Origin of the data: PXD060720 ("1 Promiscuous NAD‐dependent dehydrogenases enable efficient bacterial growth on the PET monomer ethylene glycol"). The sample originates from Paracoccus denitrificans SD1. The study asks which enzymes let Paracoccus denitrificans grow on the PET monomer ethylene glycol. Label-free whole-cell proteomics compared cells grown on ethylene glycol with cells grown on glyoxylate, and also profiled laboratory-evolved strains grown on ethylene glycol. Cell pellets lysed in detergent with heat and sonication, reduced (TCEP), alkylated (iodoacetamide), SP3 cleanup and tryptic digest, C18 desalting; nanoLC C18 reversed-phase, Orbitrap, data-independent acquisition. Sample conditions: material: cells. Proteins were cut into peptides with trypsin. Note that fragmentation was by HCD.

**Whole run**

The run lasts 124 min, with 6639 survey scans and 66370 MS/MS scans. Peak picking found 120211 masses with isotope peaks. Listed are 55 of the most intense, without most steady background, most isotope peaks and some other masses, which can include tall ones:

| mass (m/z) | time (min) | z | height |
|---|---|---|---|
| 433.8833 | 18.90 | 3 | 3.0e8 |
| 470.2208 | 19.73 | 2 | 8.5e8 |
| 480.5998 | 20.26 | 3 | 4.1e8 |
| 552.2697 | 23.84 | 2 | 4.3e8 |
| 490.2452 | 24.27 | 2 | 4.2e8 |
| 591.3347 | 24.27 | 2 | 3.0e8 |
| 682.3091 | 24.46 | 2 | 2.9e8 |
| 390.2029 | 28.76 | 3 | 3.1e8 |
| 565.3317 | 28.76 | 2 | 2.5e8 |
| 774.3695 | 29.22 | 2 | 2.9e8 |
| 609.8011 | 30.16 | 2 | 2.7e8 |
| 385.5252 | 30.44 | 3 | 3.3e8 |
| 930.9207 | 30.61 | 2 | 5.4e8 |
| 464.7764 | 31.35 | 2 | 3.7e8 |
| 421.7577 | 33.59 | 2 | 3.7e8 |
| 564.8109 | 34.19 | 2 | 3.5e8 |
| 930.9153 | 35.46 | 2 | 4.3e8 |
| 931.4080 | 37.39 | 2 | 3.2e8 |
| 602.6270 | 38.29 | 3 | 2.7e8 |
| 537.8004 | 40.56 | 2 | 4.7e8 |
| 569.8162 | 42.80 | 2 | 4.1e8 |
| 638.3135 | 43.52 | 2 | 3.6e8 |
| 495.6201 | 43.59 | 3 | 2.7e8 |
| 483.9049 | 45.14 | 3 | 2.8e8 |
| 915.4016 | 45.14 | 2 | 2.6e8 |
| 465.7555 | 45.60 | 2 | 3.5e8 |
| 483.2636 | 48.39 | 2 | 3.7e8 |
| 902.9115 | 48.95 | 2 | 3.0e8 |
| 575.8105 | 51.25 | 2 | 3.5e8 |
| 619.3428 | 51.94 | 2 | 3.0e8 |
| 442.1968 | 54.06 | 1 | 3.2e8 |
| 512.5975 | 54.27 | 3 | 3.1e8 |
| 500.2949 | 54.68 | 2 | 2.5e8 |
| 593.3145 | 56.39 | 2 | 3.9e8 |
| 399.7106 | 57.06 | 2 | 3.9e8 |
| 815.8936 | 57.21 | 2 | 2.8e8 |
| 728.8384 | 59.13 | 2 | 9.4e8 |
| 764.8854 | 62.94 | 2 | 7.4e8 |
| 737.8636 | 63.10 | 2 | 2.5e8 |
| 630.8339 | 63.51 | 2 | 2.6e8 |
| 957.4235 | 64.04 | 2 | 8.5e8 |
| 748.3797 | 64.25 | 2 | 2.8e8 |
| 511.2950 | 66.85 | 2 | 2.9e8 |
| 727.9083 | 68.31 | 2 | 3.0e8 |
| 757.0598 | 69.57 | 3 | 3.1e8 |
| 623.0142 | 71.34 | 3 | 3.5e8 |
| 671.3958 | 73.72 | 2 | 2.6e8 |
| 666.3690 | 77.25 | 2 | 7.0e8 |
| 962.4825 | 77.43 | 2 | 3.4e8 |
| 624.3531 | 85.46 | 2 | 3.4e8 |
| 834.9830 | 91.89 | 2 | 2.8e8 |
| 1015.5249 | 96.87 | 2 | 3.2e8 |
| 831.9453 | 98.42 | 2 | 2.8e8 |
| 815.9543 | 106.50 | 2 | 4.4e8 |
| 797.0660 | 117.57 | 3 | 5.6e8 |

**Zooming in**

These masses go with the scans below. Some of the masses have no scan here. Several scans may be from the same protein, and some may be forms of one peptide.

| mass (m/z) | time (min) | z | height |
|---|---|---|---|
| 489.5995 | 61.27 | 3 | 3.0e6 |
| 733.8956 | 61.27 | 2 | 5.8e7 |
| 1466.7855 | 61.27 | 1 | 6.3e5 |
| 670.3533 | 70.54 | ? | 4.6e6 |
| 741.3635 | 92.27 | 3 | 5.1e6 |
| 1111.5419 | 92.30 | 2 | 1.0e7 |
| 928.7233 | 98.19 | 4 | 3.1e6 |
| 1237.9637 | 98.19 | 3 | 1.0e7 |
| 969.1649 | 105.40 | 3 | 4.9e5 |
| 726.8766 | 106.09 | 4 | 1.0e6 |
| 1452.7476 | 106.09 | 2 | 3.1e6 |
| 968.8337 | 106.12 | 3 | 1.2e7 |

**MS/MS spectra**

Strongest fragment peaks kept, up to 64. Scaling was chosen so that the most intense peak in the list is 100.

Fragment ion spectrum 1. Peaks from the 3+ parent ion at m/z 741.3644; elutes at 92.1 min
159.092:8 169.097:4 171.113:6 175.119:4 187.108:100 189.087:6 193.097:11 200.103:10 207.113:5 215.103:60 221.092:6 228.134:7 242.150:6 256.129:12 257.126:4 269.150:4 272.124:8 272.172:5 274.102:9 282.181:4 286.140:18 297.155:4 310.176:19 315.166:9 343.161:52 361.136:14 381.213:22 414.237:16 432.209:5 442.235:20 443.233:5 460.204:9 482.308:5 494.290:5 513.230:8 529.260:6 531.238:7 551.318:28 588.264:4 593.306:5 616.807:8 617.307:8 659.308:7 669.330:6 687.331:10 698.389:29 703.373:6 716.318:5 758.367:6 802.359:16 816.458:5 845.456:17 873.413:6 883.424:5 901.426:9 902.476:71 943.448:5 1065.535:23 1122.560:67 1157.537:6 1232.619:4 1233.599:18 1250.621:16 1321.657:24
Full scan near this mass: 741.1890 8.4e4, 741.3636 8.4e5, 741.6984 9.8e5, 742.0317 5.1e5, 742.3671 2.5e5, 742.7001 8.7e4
Sequences that fit:
#1 DVAGVSTGDVAQGYGFFGLAYK: 0.99
From: Membrane protein involved in aromatic hydrocarbon degradation (Pden_0590, A1AZK8)
Marked peaks:
int(VA): 171.113
a2: 187.108
int(ST): 189.087
int(GY-CO): 193.097
int(AQ): 200.103
b2: 215.103
int(GY): 221.092
int(VAG): 228.134
int(GLA): 242.150
int(AQG): 257.126
int(GDV): 272.124
int(TGD): 274.102
b3: 286.140
y2: 310.176
a4: 315.166
b4: 343.161
int(STGD): 361.136
y3: 381.213
y8-NH3(2+): 443.233
b6: 529.260
y5: 551.318
b8: 687.331
y6: 698.389
b9: 802.359
y7: 845.456
b10: 901.426
y8: 902.476
y9: 1065.535
y10: 1122.560
b13: 1157.537
y11-NH3: 1233.599
y11: 1250.621
y12: 1321.657

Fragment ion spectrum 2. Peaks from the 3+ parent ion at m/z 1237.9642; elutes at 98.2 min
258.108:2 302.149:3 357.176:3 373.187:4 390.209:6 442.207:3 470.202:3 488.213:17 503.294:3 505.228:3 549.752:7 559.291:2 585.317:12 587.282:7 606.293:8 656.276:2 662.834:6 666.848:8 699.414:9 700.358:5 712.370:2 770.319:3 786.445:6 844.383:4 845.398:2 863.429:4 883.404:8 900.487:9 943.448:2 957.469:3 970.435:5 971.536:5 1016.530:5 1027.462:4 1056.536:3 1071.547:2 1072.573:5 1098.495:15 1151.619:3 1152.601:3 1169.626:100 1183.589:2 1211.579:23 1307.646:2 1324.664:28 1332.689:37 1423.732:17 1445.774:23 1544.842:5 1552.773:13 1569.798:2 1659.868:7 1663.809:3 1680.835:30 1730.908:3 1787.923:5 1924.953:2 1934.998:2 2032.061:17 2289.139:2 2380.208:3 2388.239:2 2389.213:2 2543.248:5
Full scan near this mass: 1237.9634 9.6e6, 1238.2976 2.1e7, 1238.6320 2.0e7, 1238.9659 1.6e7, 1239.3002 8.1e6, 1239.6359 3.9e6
Sequences that fit:
#1 HQFNENLSGALIVEQPFGADVLYPTANSPVLGGTR: 0.99
From: Membrane protein involved in aromatic hydrocarbon degradation (Pden_0590, A1AZK8)
Marked peaks:
int(EQ): 258.108
int(PFG): 302.149
int(ENL): 357.176
y4-NH3: 373.187
y4: 390.209
b7(2+): 442.207
int(PFGAD): 488.213
y5: 503.294
b9-H2O(2+): 505.228
b10(2+): 549.752
y12(2+): 585.317
int(PFGADV): 587.282
b11(2+): 606.293
b5: 656.276
b12(2+): 662.834
y13(2+): 666.848
y7: 699.414
b13(2+): 712.370
b6: 770.319
y8: 786.445
b7: 883.404
y9: 900.487
b8: 970.435
y20(2+): 1016.530
b9: 1027.462
y21-H2O(2+): 1071.547
y11: 1072.573
b10: 1098.495
y12-H2O: 1151.619
y12-NH3: 1152.601
y12: 1169.626
a11: 1183.589
b11: 1211.579
b12-NH3: 1307.646
b12: 1324.664
y13: 1332.689
b13: 1423.732
y14: 1445.774
y15: 1544.842
b14: 1552.773
y16: 1659.868
b15-NH3: 1663.809
b15: 1680.835
y17: 1730.908
y18: 1787.923
b17: 1924.953
y19: 1934.998
y20: 2032.061
y22: 2289.139
b22: 2380.208
b23: 2543.248

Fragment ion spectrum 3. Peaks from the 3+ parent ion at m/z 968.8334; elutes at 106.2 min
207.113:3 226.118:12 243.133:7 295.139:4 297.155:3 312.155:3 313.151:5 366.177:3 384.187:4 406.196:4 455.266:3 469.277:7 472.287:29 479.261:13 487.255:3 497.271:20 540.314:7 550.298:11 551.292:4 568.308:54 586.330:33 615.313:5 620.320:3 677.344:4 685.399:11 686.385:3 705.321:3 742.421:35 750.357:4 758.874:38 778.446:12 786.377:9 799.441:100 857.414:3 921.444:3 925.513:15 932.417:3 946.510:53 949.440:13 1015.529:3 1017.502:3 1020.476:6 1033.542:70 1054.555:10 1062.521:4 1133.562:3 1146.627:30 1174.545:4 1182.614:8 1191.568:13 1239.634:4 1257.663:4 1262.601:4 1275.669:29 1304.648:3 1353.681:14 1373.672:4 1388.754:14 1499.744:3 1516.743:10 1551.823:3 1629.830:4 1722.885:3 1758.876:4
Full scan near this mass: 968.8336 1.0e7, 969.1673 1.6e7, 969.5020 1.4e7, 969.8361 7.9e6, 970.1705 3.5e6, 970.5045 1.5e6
Sequences that fit:
#1 APQSLAPLFEQGNYLELSFGGVNPTVR: 0.99
From: Membrane protein involved in aromatic hydrocarbon degradation (Pden_0590, A1AZK8)
Marked peaks:
int(PQ): 226.118
int(LE): 243.133
int(PQS-H2O): 295.139
b3: 297.155
int(PQS): 313.151
b4-H2O: 366.177
b4: 384.187
int(YLE): 406.196
a5: 469.277
y4: 472.287
b5-H2O: 479.261
int(PLFE): 487.255
b5: 497.271
a6: 540.314
b6-H2O: 550.298
b6: 568.308
y5: 586.330
int(PLFEQ): 615.313
y6: 685.399
y7: 742.421
b8: 778.446
y8: 799.441
b9: 925.513
y9: 946.510
y10-H2O: 1015.529
y10: 1033.542
b10: 1054.555
y11: 1146.627
b11: 1182.614
b12: 1239.634
y12-H2O: 1257.663
y12: 1275.669
b13: 1353.681
y13: 1388.754
b14: 1516.743
y14: 1551.823
b15: 1629.830
y16: 1722.885
b16: 1758.876

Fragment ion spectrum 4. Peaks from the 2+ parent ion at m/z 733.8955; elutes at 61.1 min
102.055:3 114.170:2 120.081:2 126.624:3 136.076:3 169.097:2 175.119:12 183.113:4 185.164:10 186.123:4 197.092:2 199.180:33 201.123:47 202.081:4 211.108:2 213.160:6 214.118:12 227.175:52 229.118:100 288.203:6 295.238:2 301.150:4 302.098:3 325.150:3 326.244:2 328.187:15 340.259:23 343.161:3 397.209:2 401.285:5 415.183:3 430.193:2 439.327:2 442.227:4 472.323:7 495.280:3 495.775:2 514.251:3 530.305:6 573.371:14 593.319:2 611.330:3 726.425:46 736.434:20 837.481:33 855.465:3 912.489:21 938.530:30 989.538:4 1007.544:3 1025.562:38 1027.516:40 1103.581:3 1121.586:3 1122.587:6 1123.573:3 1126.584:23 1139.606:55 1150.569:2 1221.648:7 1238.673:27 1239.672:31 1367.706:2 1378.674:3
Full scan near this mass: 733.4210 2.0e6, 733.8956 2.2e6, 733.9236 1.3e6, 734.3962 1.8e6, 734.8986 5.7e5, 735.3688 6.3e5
Sequences that fit:
#1 VEVNSTTYTALLR: 0.99
From: Membrane protein involved in aromatic hydrocarbon degradation (Pden_0590, A1AZK8)
Marked peaks:
imm. E: 102.055
imm. Y: 136.076
y1: 175.119
int(VN-CO): 186.123
a2: 201.123
int(NS): 202.081
b2-H2O: 211.108
int(VN): 214.118
b2: 229.118
y2: 288.203
int(VNS): 301.150
int(EVN-H2O): 325.150
b3: 328.187
int(EVN): 343.161
y3: 401.285
int(EVNS): 430.193
b4: 442.227
y4: 472.323
y5: 573.371
y11-NH3(2+): 611.330
y6: 736.434
y7: 837.481
y8: 938.530
y9-H2O: 1007.544
y9: 1025.562
y10-H2O: 1121.586
y10-NH3: 1122.587
y10: 1139.606
y11-NH3: 1221.648
y11: 1238.673
y12: 1367.706
Likely interfering peptide: IILVDGEPVGAINR (2+), giving b2 227.175, b3 340.259, b4 439.327, y5 530.305, y7 726.425, y8 855.465, y9 912.489, y10 1027.516, y11 1126.584, y12 1239.672

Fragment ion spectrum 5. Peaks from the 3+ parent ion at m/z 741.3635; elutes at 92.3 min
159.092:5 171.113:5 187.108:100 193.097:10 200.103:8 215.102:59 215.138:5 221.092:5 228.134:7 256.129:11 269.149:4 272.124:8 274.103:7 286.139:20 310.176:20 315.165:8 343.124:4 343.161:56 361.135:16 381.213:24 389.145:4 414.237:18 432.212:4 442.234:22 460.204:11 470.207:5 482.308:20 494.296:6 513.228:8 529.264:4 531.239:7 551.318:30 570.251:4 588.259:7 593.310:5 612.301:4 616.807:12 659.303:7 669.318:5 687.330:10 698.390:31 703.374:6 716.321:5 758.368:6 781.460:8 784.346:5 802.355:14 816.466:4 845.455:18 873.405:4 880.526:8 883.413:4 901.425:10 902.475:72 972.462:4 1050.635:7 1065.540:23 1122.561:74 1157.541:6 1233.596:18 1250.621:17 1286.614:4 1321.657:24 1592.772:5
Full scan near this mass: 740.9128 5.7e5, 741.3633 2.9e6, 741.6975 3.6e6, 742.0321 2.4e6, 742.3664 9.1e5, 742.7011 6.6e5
The same precursor as scan 1 and at about the same time. Shared peaks include that scan's y5, y6, y7, y8, y9, y10, y11 and y12.
Sequences that fit:
#1 DVAGVSTGDVAQGYGFFGLAYK: 0.99
From: Membrane protein involved in aromatic hydrocarbon degradation (Pden_0590, A1AZK8)
Marked peaks:
int(VA): 171.113
a2: 187.108
int(GY-CO): 193.097
int(AQ): 200.103
b2: 215.102
int(GY): 221.092
int(VAG): 228.134
int(GDV): 272.124
int(TGD): 274.103
b3: 286.139
y2: 310.176
a4: 315.165
b4: 343.161
int(STGD): 361.135
y3: 381.213
a5: 414.237
b5: 442.234
y4: 494.296
b6: 529.264
y5: 551.318
b7-H2O: 612.301
b8-H2O: 669.318
b8: 687.330
y6: 698.390
b9-H2O: 784.346
b9: 802.355
y7: 845.455
b10-H2O: 883.413
b10: 901.425
y8: 902.475
b11: 972.462
y9: 1065.540
y10: 1122.561
b13: 1157.541
y11-NH3: 1233.596
y11: 1250.621
y12: 1321.657
y15: 1592.772

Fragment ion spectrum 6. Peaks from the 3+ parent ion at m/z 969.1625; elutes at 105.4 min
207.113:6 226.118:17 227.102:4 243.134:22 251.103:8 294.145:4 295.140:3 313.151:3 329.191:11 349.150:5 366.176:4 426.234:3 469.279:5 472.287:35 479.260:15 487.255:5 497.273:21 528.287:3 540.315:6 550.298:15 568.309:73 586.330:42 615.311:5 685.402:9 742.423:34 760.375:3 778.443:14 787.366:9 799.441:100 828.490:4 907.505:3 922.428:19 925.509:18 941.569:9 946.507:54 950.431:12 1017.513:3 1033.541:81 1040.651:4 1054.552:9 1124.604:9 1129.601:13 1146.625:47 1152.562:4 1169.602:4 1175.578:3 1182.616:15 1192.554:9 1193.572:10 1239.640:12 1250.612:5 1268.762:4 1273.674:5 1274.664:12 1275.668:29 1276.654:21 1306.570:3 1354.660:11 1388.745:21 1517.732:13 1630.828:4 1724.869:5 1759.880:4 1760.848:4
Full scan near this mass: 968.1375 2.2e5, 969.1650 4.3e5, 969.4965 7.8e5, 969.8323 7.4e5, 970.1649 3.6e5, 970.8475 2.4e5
Relative to scan 3, this peptide measures about 0.99 Da heavier. Shared peaks include scan 3's y6, y7, y8, y9, y10, y11, y12 and y13. Moved by the same mass: scan 3's b13 to 1354.660, b14 to 1517.732, b15 to 1630.828, b16 to 1759.880.
Sequences that fit:
#1 APQSLAPLFEQGN[Deamidated]YLELSFGGVNPTVR: 0.98
From: Membrane protein involved in aromatic hydrocarbon degradation (Pden_0590, A1AZK8)
Marked peaks:
int(PQ): 226.118
int(LE): 243.134
int(PQS-H2O): 295.140
int(PQS): 313.151
int(SFGG): 349.150
b4-H2O: 366.176
int(PQSL): 426.234
a5: 469.279
y4: 472.287
b5-H2O: 479.260
int(PLFE): 487.255
b5: 497.273
a6: 540.315
b6-H2O: 550.298
b6: 568.309
y5: 586.330
int(PLFEQ): 615.311
y6: 685.402
y7: 742.423
b8: 778.443
y8: 799.441
b9-H2O: 907.505
b9: 925.509
y9: 946.507
y10: 1033.541
b10: 1054.552
y11-NH3: 1129.601
y11: 1146.625
y21(2+): 1169.602
b11: 1182.616
b12: 1239.640
y12: 1275.668
b13: 1354.660
y13: 1388.745
b14: 1517.732
b15: 1630.828
b16: 1759.880

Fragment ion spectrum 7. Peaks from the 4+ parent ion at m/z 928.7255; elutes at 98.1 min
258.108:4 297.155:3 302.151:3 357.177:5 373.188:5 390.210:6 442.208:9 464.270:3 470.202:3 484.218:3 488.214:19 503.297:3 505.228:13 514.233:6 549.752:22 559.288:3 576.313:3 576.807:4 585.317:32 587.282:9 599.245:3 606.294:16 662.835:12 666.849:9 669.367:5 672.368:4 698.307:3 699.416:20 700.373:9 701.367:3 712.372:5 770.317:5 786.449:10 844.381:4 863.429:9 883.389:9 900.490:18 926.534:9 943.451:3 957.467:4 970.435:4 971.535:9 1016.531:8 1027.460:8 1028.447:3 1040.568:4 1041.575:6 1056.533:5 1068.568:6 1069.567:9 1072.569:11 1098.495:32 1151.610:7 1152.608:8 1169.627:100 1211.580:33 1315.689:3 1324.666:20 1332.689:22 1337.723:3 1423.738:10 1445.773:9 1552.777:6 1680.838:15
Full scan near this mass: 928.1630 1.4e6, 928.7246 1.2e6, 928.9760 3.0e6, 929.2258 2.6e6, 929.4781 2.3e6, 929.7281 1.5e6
The same neutral mass as scan 2, in a different charge state and at about the same time. Shared peaks include that scan's y9, y11, y12, y12(2+), y13, y13(2+), y14 and y20(2+).
Sequences that fit:
#1 HQFNENLSGALIVEQPFGADVLYPTANSPVLGGTR: 0.99
From: Membrane protein involved in aromatic hydrocarbon degradation (Pden_0590, A1AZK8)
Marked peaks:
int(EQ): 258.108
int(PFG): 302.151
int(ENL): 357.177
y4-NH3: 373.188
y4: 390.210
b7(2+): 442.208
int(PFGAD): 488.214
y5: 503.297
b9-H2O(2+): 505.228
b9(2+): 514.233
b10(2+): 549.752
y12-H2O(2+): 576.313
y12-NH3(2+): 576.807
y12(2+): 585.317
int(PFGADV): 587.282
b11(2+): 606.294
b12(2+): 662.835
y13(2+): 666.849
y7: 699.416
b13(2+): 712.372
b6: 770.317
y8: 786.449
y9: 900.490
b8: 970.435
y10: 971.535
y20(2+): 1016.531
b9: 1027.460
y11: 1072.569
b10: 1098.495
y12-H2O: 1151.610
y12-NH3: 1152.608
y12: 1169.627
b11: 1211.580
b12: 1324.666
y13: 1332.689
b13: 1423.738
y14: 1445.773
b14: 1552.777
b15: 1680.838

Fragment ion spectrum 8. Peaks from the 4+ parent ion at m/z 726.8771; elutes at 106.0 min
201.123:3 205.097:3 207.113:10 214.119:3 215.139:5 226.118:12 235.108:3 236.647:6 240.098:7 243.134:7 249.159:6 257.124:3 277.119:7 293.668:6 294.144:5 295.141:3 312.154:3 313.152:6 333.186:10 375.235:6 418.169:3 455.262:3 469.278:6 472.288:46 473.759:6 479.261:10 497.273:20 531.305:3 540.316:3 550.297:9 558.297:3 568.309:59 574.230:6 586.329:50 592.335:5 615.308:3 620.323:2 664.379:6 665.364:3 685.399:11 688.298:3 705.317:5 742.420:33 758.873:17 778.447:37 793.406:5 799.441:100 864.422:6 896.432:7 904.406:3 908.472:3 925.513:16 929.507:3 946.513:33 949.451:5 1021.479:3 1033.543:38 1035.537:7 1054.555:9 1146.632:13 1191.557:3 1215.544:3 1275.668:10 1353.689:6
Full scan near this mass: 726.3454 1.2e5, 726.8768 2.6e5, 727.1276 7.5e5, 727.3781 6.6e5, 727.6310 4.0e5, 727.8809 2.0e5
The same neutral mass as scan 3, in a different charge state and at about the same time. The peaks in common include scan 3's y5, y6, y7, y8, y9, y10, y11 and y12.
Sequences that fit:
#1 APQSLAPLFEQGNYLELSFGGVNPTVR: 0.99
From: Membrane protein involved in aromatic hydrocarbon degradation (Pden_0590, A1AZK8)
Marked peaks:
int(SL): 201.123
int(FG): 205.097
int(SF-CO): 207.113
int(VN): 214.119
int(LE-CO): 215.139
int(PQ): 226.118
int(SF): 235.108
y4(2+): 236.647
int(LE): 243.134
int(FE): 277.119
y5(2+): 293.668
int(PQS-H2O): 295.141
int(PQS): 313.152
y3: 375.235
y4-NH3: 455.262
a5: 469.278
y4: 472.288
y9(2+): 473.759
b5-H2O: 479.261
b5: 497.273
a6: 540.316
b6-H2O: 550.297
b6: 568.309
y5: 586.329
b7: 665.364
y6: 685.399
y7: 742.420
b8: 778.447
y8: 799.441
b9: 925.513
y9: 946.513
y10: 1033.543
b10: 1054.555
y11: 1146.632
y12: 1275.668
b13: 1353.689

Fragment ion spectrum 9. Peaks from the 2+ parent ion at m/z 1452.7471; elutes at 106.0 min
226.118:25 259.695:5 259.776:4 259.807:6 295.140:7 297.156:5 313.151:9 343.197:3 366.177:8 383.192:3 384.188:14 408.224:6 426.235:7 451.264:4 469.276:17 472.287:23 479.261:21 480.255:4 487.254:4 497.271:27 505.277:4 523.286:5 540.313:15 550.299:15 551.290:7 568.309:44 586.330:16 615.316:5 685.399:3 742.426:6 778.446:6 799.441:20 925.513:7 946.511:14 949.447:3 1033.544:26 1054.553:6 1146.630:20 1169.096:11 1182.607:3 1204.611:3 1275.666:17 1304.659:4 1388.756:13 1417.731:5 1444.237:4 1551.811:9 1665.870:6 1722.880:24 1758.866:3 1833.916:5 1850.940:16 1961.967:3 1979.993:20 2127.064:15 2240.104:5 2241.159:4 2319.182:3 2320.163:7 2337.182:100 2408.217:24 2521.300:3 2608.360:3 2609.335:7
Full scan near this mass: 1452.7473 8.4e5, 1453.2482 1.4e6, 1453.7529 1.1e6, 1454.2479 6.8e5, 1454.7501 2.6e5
Same neutral mass as scan 8, in a different charge state and at about the same time. Recurring here: that scan's y5, y6, y7, y8, y9, y10, y11 and y12.
Sequences that fit:
#1 APQSLAPLFEQGNYLELSFGGVNPTVR: 0.99
From: Membrane protein involved in aromatic hydrocarbon degradation (Pden_0590, A1AZK8)
Marked peaks:
int(PQ): 226.118
int(PQS-H2O): 295.140
b3: 297.156
int(PQS): 313.151
b4-H2O: 366.177
b4: 384.188
int(PQSL): 426.235
a5: 469.276
y4: 472.287
b5-H2O: 479.261
int(PLFE): 487.254
b5: 497.271
a6: 540.313
b6-H2O: 550.299
b6: 568.309
y5: 586.330
int(PLFEQ): 615.316
y6: 685.399
y7: 742.426
b8: 778.446
y8: 799.441
b9: 925.513
y9: 946.511
y10: 1033.544
b10: 1054.553
y11: 1146.630
y21(2+): 1169.096
b11: 1182.607
y22(2+): 1204.611
y12: 1275.666
y24(2+): 1304.659
y13: 1388.756
prec-NH3(2+): 1444.237
y14: 1551.811
y15: 1665.870
y16: 1722.880
b16: 1758.866
y17-NH3: 1833.916
y17: 1850.940
y18-H2O: 1961.967
y18: 1979.993
y19: 2127.064
b22: 2319.182
y21-NH3: 2320.163
y21: 2337.182
y22: 2408.217
y23: 2521.300
y24: 2608.360

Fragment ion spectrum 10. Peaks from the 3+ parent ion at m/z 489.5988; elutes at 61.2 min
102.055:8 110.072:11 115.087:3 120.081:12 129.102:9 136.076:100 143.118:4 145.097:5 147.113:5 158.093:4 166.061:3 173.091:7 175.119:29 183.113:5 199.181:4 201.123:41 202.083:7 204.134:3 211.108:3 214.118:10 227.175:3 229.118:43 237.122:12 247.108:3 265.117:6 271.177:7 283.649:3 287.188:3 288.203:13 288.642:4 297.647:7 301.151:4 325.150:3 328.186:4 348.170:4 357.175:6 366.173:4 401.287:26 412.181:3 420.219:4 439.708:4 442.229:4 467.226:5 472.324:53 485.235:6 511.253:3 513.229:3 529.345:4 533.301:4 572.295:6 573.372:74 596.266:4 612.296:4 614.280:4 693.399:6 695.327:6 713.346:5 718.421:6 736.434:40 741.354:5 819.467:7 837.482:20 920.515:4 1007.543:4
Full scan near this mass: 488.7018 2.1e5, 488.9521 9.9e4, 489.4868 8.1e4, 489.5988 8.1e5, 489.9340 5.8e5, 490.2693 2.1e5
The same neutral mass as scan 4, in a different charge state and at about the same time. Recurring here: that scan's b4, y1, y2, y3, y4, y5, y6 and y7.
Sequences that fit:
#1 VEVNSTTYTALLR: 0.99
From: Membrane protein involved in aromatic hydrocarbon degradation (Pden_0590, A1AZK8)
Marked peaks:
imm. E: 102.055
imm. Y: 136.076
int(TA-CO): 145.097
y1-NH3: 158.093
int(TA): 173.091
y1: 175.119
int(LL-CO): 199.181
a2: 201.123
int(NS): 202.083
b2-H2O: 211.108
int(VN): 214.118
int(LL): 227.175
b2: 229.118
int(TY-CO): 237.122
int(TY-H2O): 247.108
int(TY): 265.117
y2-NH3: 271.177
y5(2+): 287.188
y2: 288.203
int(VNS): 301.151
b3: 328.186
y3: 401.287
b4: 442.229
y4: 472.324
b5-H2O: 511.253
y5: 573.372
b6-H2O: 612.296
b7-H2O: 713.346
y6-H2O: 718.421
y6: 736.434
y7-H2O: 819.467
y7: 837.482
y8-H2O: 920.515
y9-H2O: 1007.543

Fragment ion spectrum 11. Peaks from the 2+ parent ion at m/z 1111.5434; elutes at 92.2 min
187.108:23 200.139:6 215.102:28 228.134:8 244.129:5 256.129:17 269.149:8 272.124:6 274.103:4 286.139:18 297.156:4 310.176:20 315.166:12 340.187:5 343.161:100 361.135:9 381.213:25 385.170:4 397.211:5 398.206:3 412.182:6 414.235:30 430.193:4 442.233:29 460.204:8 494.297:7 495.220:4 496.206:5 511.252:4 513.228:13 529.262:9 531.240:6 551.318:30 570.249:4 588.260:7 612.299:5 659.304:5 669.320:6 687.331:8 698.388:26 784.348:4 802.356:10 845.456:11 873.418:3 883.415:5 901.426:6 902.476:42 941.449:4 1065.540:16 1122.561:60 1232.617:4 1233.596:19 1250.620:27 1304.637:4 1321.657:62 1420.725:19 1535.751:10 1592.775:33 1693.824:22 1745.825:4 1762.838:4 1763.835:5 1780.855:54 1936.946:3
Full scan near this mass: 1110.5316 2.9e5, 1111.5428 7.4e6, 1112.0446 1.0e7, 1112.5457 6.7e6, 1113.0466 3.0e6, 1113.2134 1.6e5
The same neutral mass as scan 1, at another charge and at about the same time. Shared peaks include that scan's y5, y6, y7, y8, y9, y10, y11 and y12.
Sequences that fit:
#1 DVAGVSTGDVAQGYGFFGLAYK: 0.99
From: Membrane protein involved in aromatic hydrocarbon degradation (Pden_0590, A1AZK8)
Marked peaks:
a2: 187.108
b2: 215.102
int(VAG): 228.134
int(GVS): 244.129
int(GDV): 272.124
int(TGD): 274.103
b3: 286.139
y2: 310.176
a4: 315.166
b4: 343.161
int(STGD): 361.135
y3: 381.213
a5: 414.235
b5: 442.233
y4: 494.297
b6-H2O: 511.252
b6: 529.262
y5: 551.318
b7-H2O: 612.299
b8-H2O: 669.320
b8: 687.331
y6: 698.388
b9-H2O: 784.348
b9: 802.356
y7: 845.456
b10-H2O: 883.415
b10: 901.426
y8: 902.476
y9: 1065.540
y10: 1122.561
y11-NH3: 1233.596
y11: 1250.620
y12-NH3: 1304.637
y12: 1321.657
y13: 1420.725
y14: 1535.751
y15: 1592.775
y16: 1693.824
y17-H2O: 1762.838
y17-NH3: 1763.835
y17: 1780.855
y19: 1936.946

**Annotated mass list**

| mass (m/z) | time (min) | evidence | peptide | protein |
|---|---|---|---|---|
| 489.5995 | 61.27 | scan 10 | VEVNSTTYTALLR | Membrane protein involved in aromatic hydrocarbon degradation (A1AZK8) |
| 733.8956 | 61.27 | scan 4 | VEVNSTTYTALLR | Membrane protein involved in aromatic hydrocarbon degradation (A1AZK8) |
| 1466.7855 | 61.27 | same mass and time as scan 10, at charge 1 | VEVNSTTYTALLR | Membrane protein involved in aromatic hydrocarbon degradation (A1AZK8) |
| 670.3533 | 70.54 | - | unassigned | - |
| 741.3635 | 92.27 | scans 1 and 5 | DVAGVSTGDVAQGYGFFGLAYK | Membrane protein involved in aromatic hydrocarbon degradation (A1AZK8) |
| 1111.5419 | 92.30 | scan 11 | DVAGVSTGDVAQGYGFFGLAYK | Membrane protein involved in aromatic hydrocarbon degradation (A1AZK8) |
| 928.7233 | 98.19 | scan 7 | HQFNENLSGALIVEQPFGADVLYPTANSPVLGGTR | Membrane protein involved in aromatic hydrocarbon degradation (A1AZK8) |
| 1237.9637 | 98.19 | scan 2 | HQFNENLSGALIVEQPFGADVLYPTANSPVLGGTR | Membrane protein involved in aromatic hydrocarbon degradation (A1AZK8) |
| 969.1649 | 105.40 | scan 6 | APQSLAPLFEQGN[Deamidated]YLELSFGGVNPTVR | Membrane protein involved in aromatic hydrocarbon degradation (A1AZK8) |
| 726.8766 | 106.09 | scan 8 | APQSLAPLFEQGNYLELSFGGVNPTVR | Membrane protein involved in aromatic hydrocarbon degradation (A1AZK8) |
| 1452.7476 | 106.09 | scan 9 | APQSLAPLFEQGNYLELSFGGVNPTVR | Membrane protein involved in aromatic hydrocarbon degradation (A1AZK8) |
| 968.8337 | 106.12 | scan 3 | APQSLAPLFEQGNYLELSFGGVNPTVR | Membrane protein involved in aromatic hydrocarbon degradation (A1AZK8) |

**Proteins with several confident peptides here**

- Scans 1, 2, 3, 4, 5, 6, 7, 8, 9, 10 and 11: 4 peptides of Membrane protein involved in aromatic hydrocarbon degradation (Pden_0590, A1AZK8). These scans cover residues 26-52 and 55-124 of its 385 residues.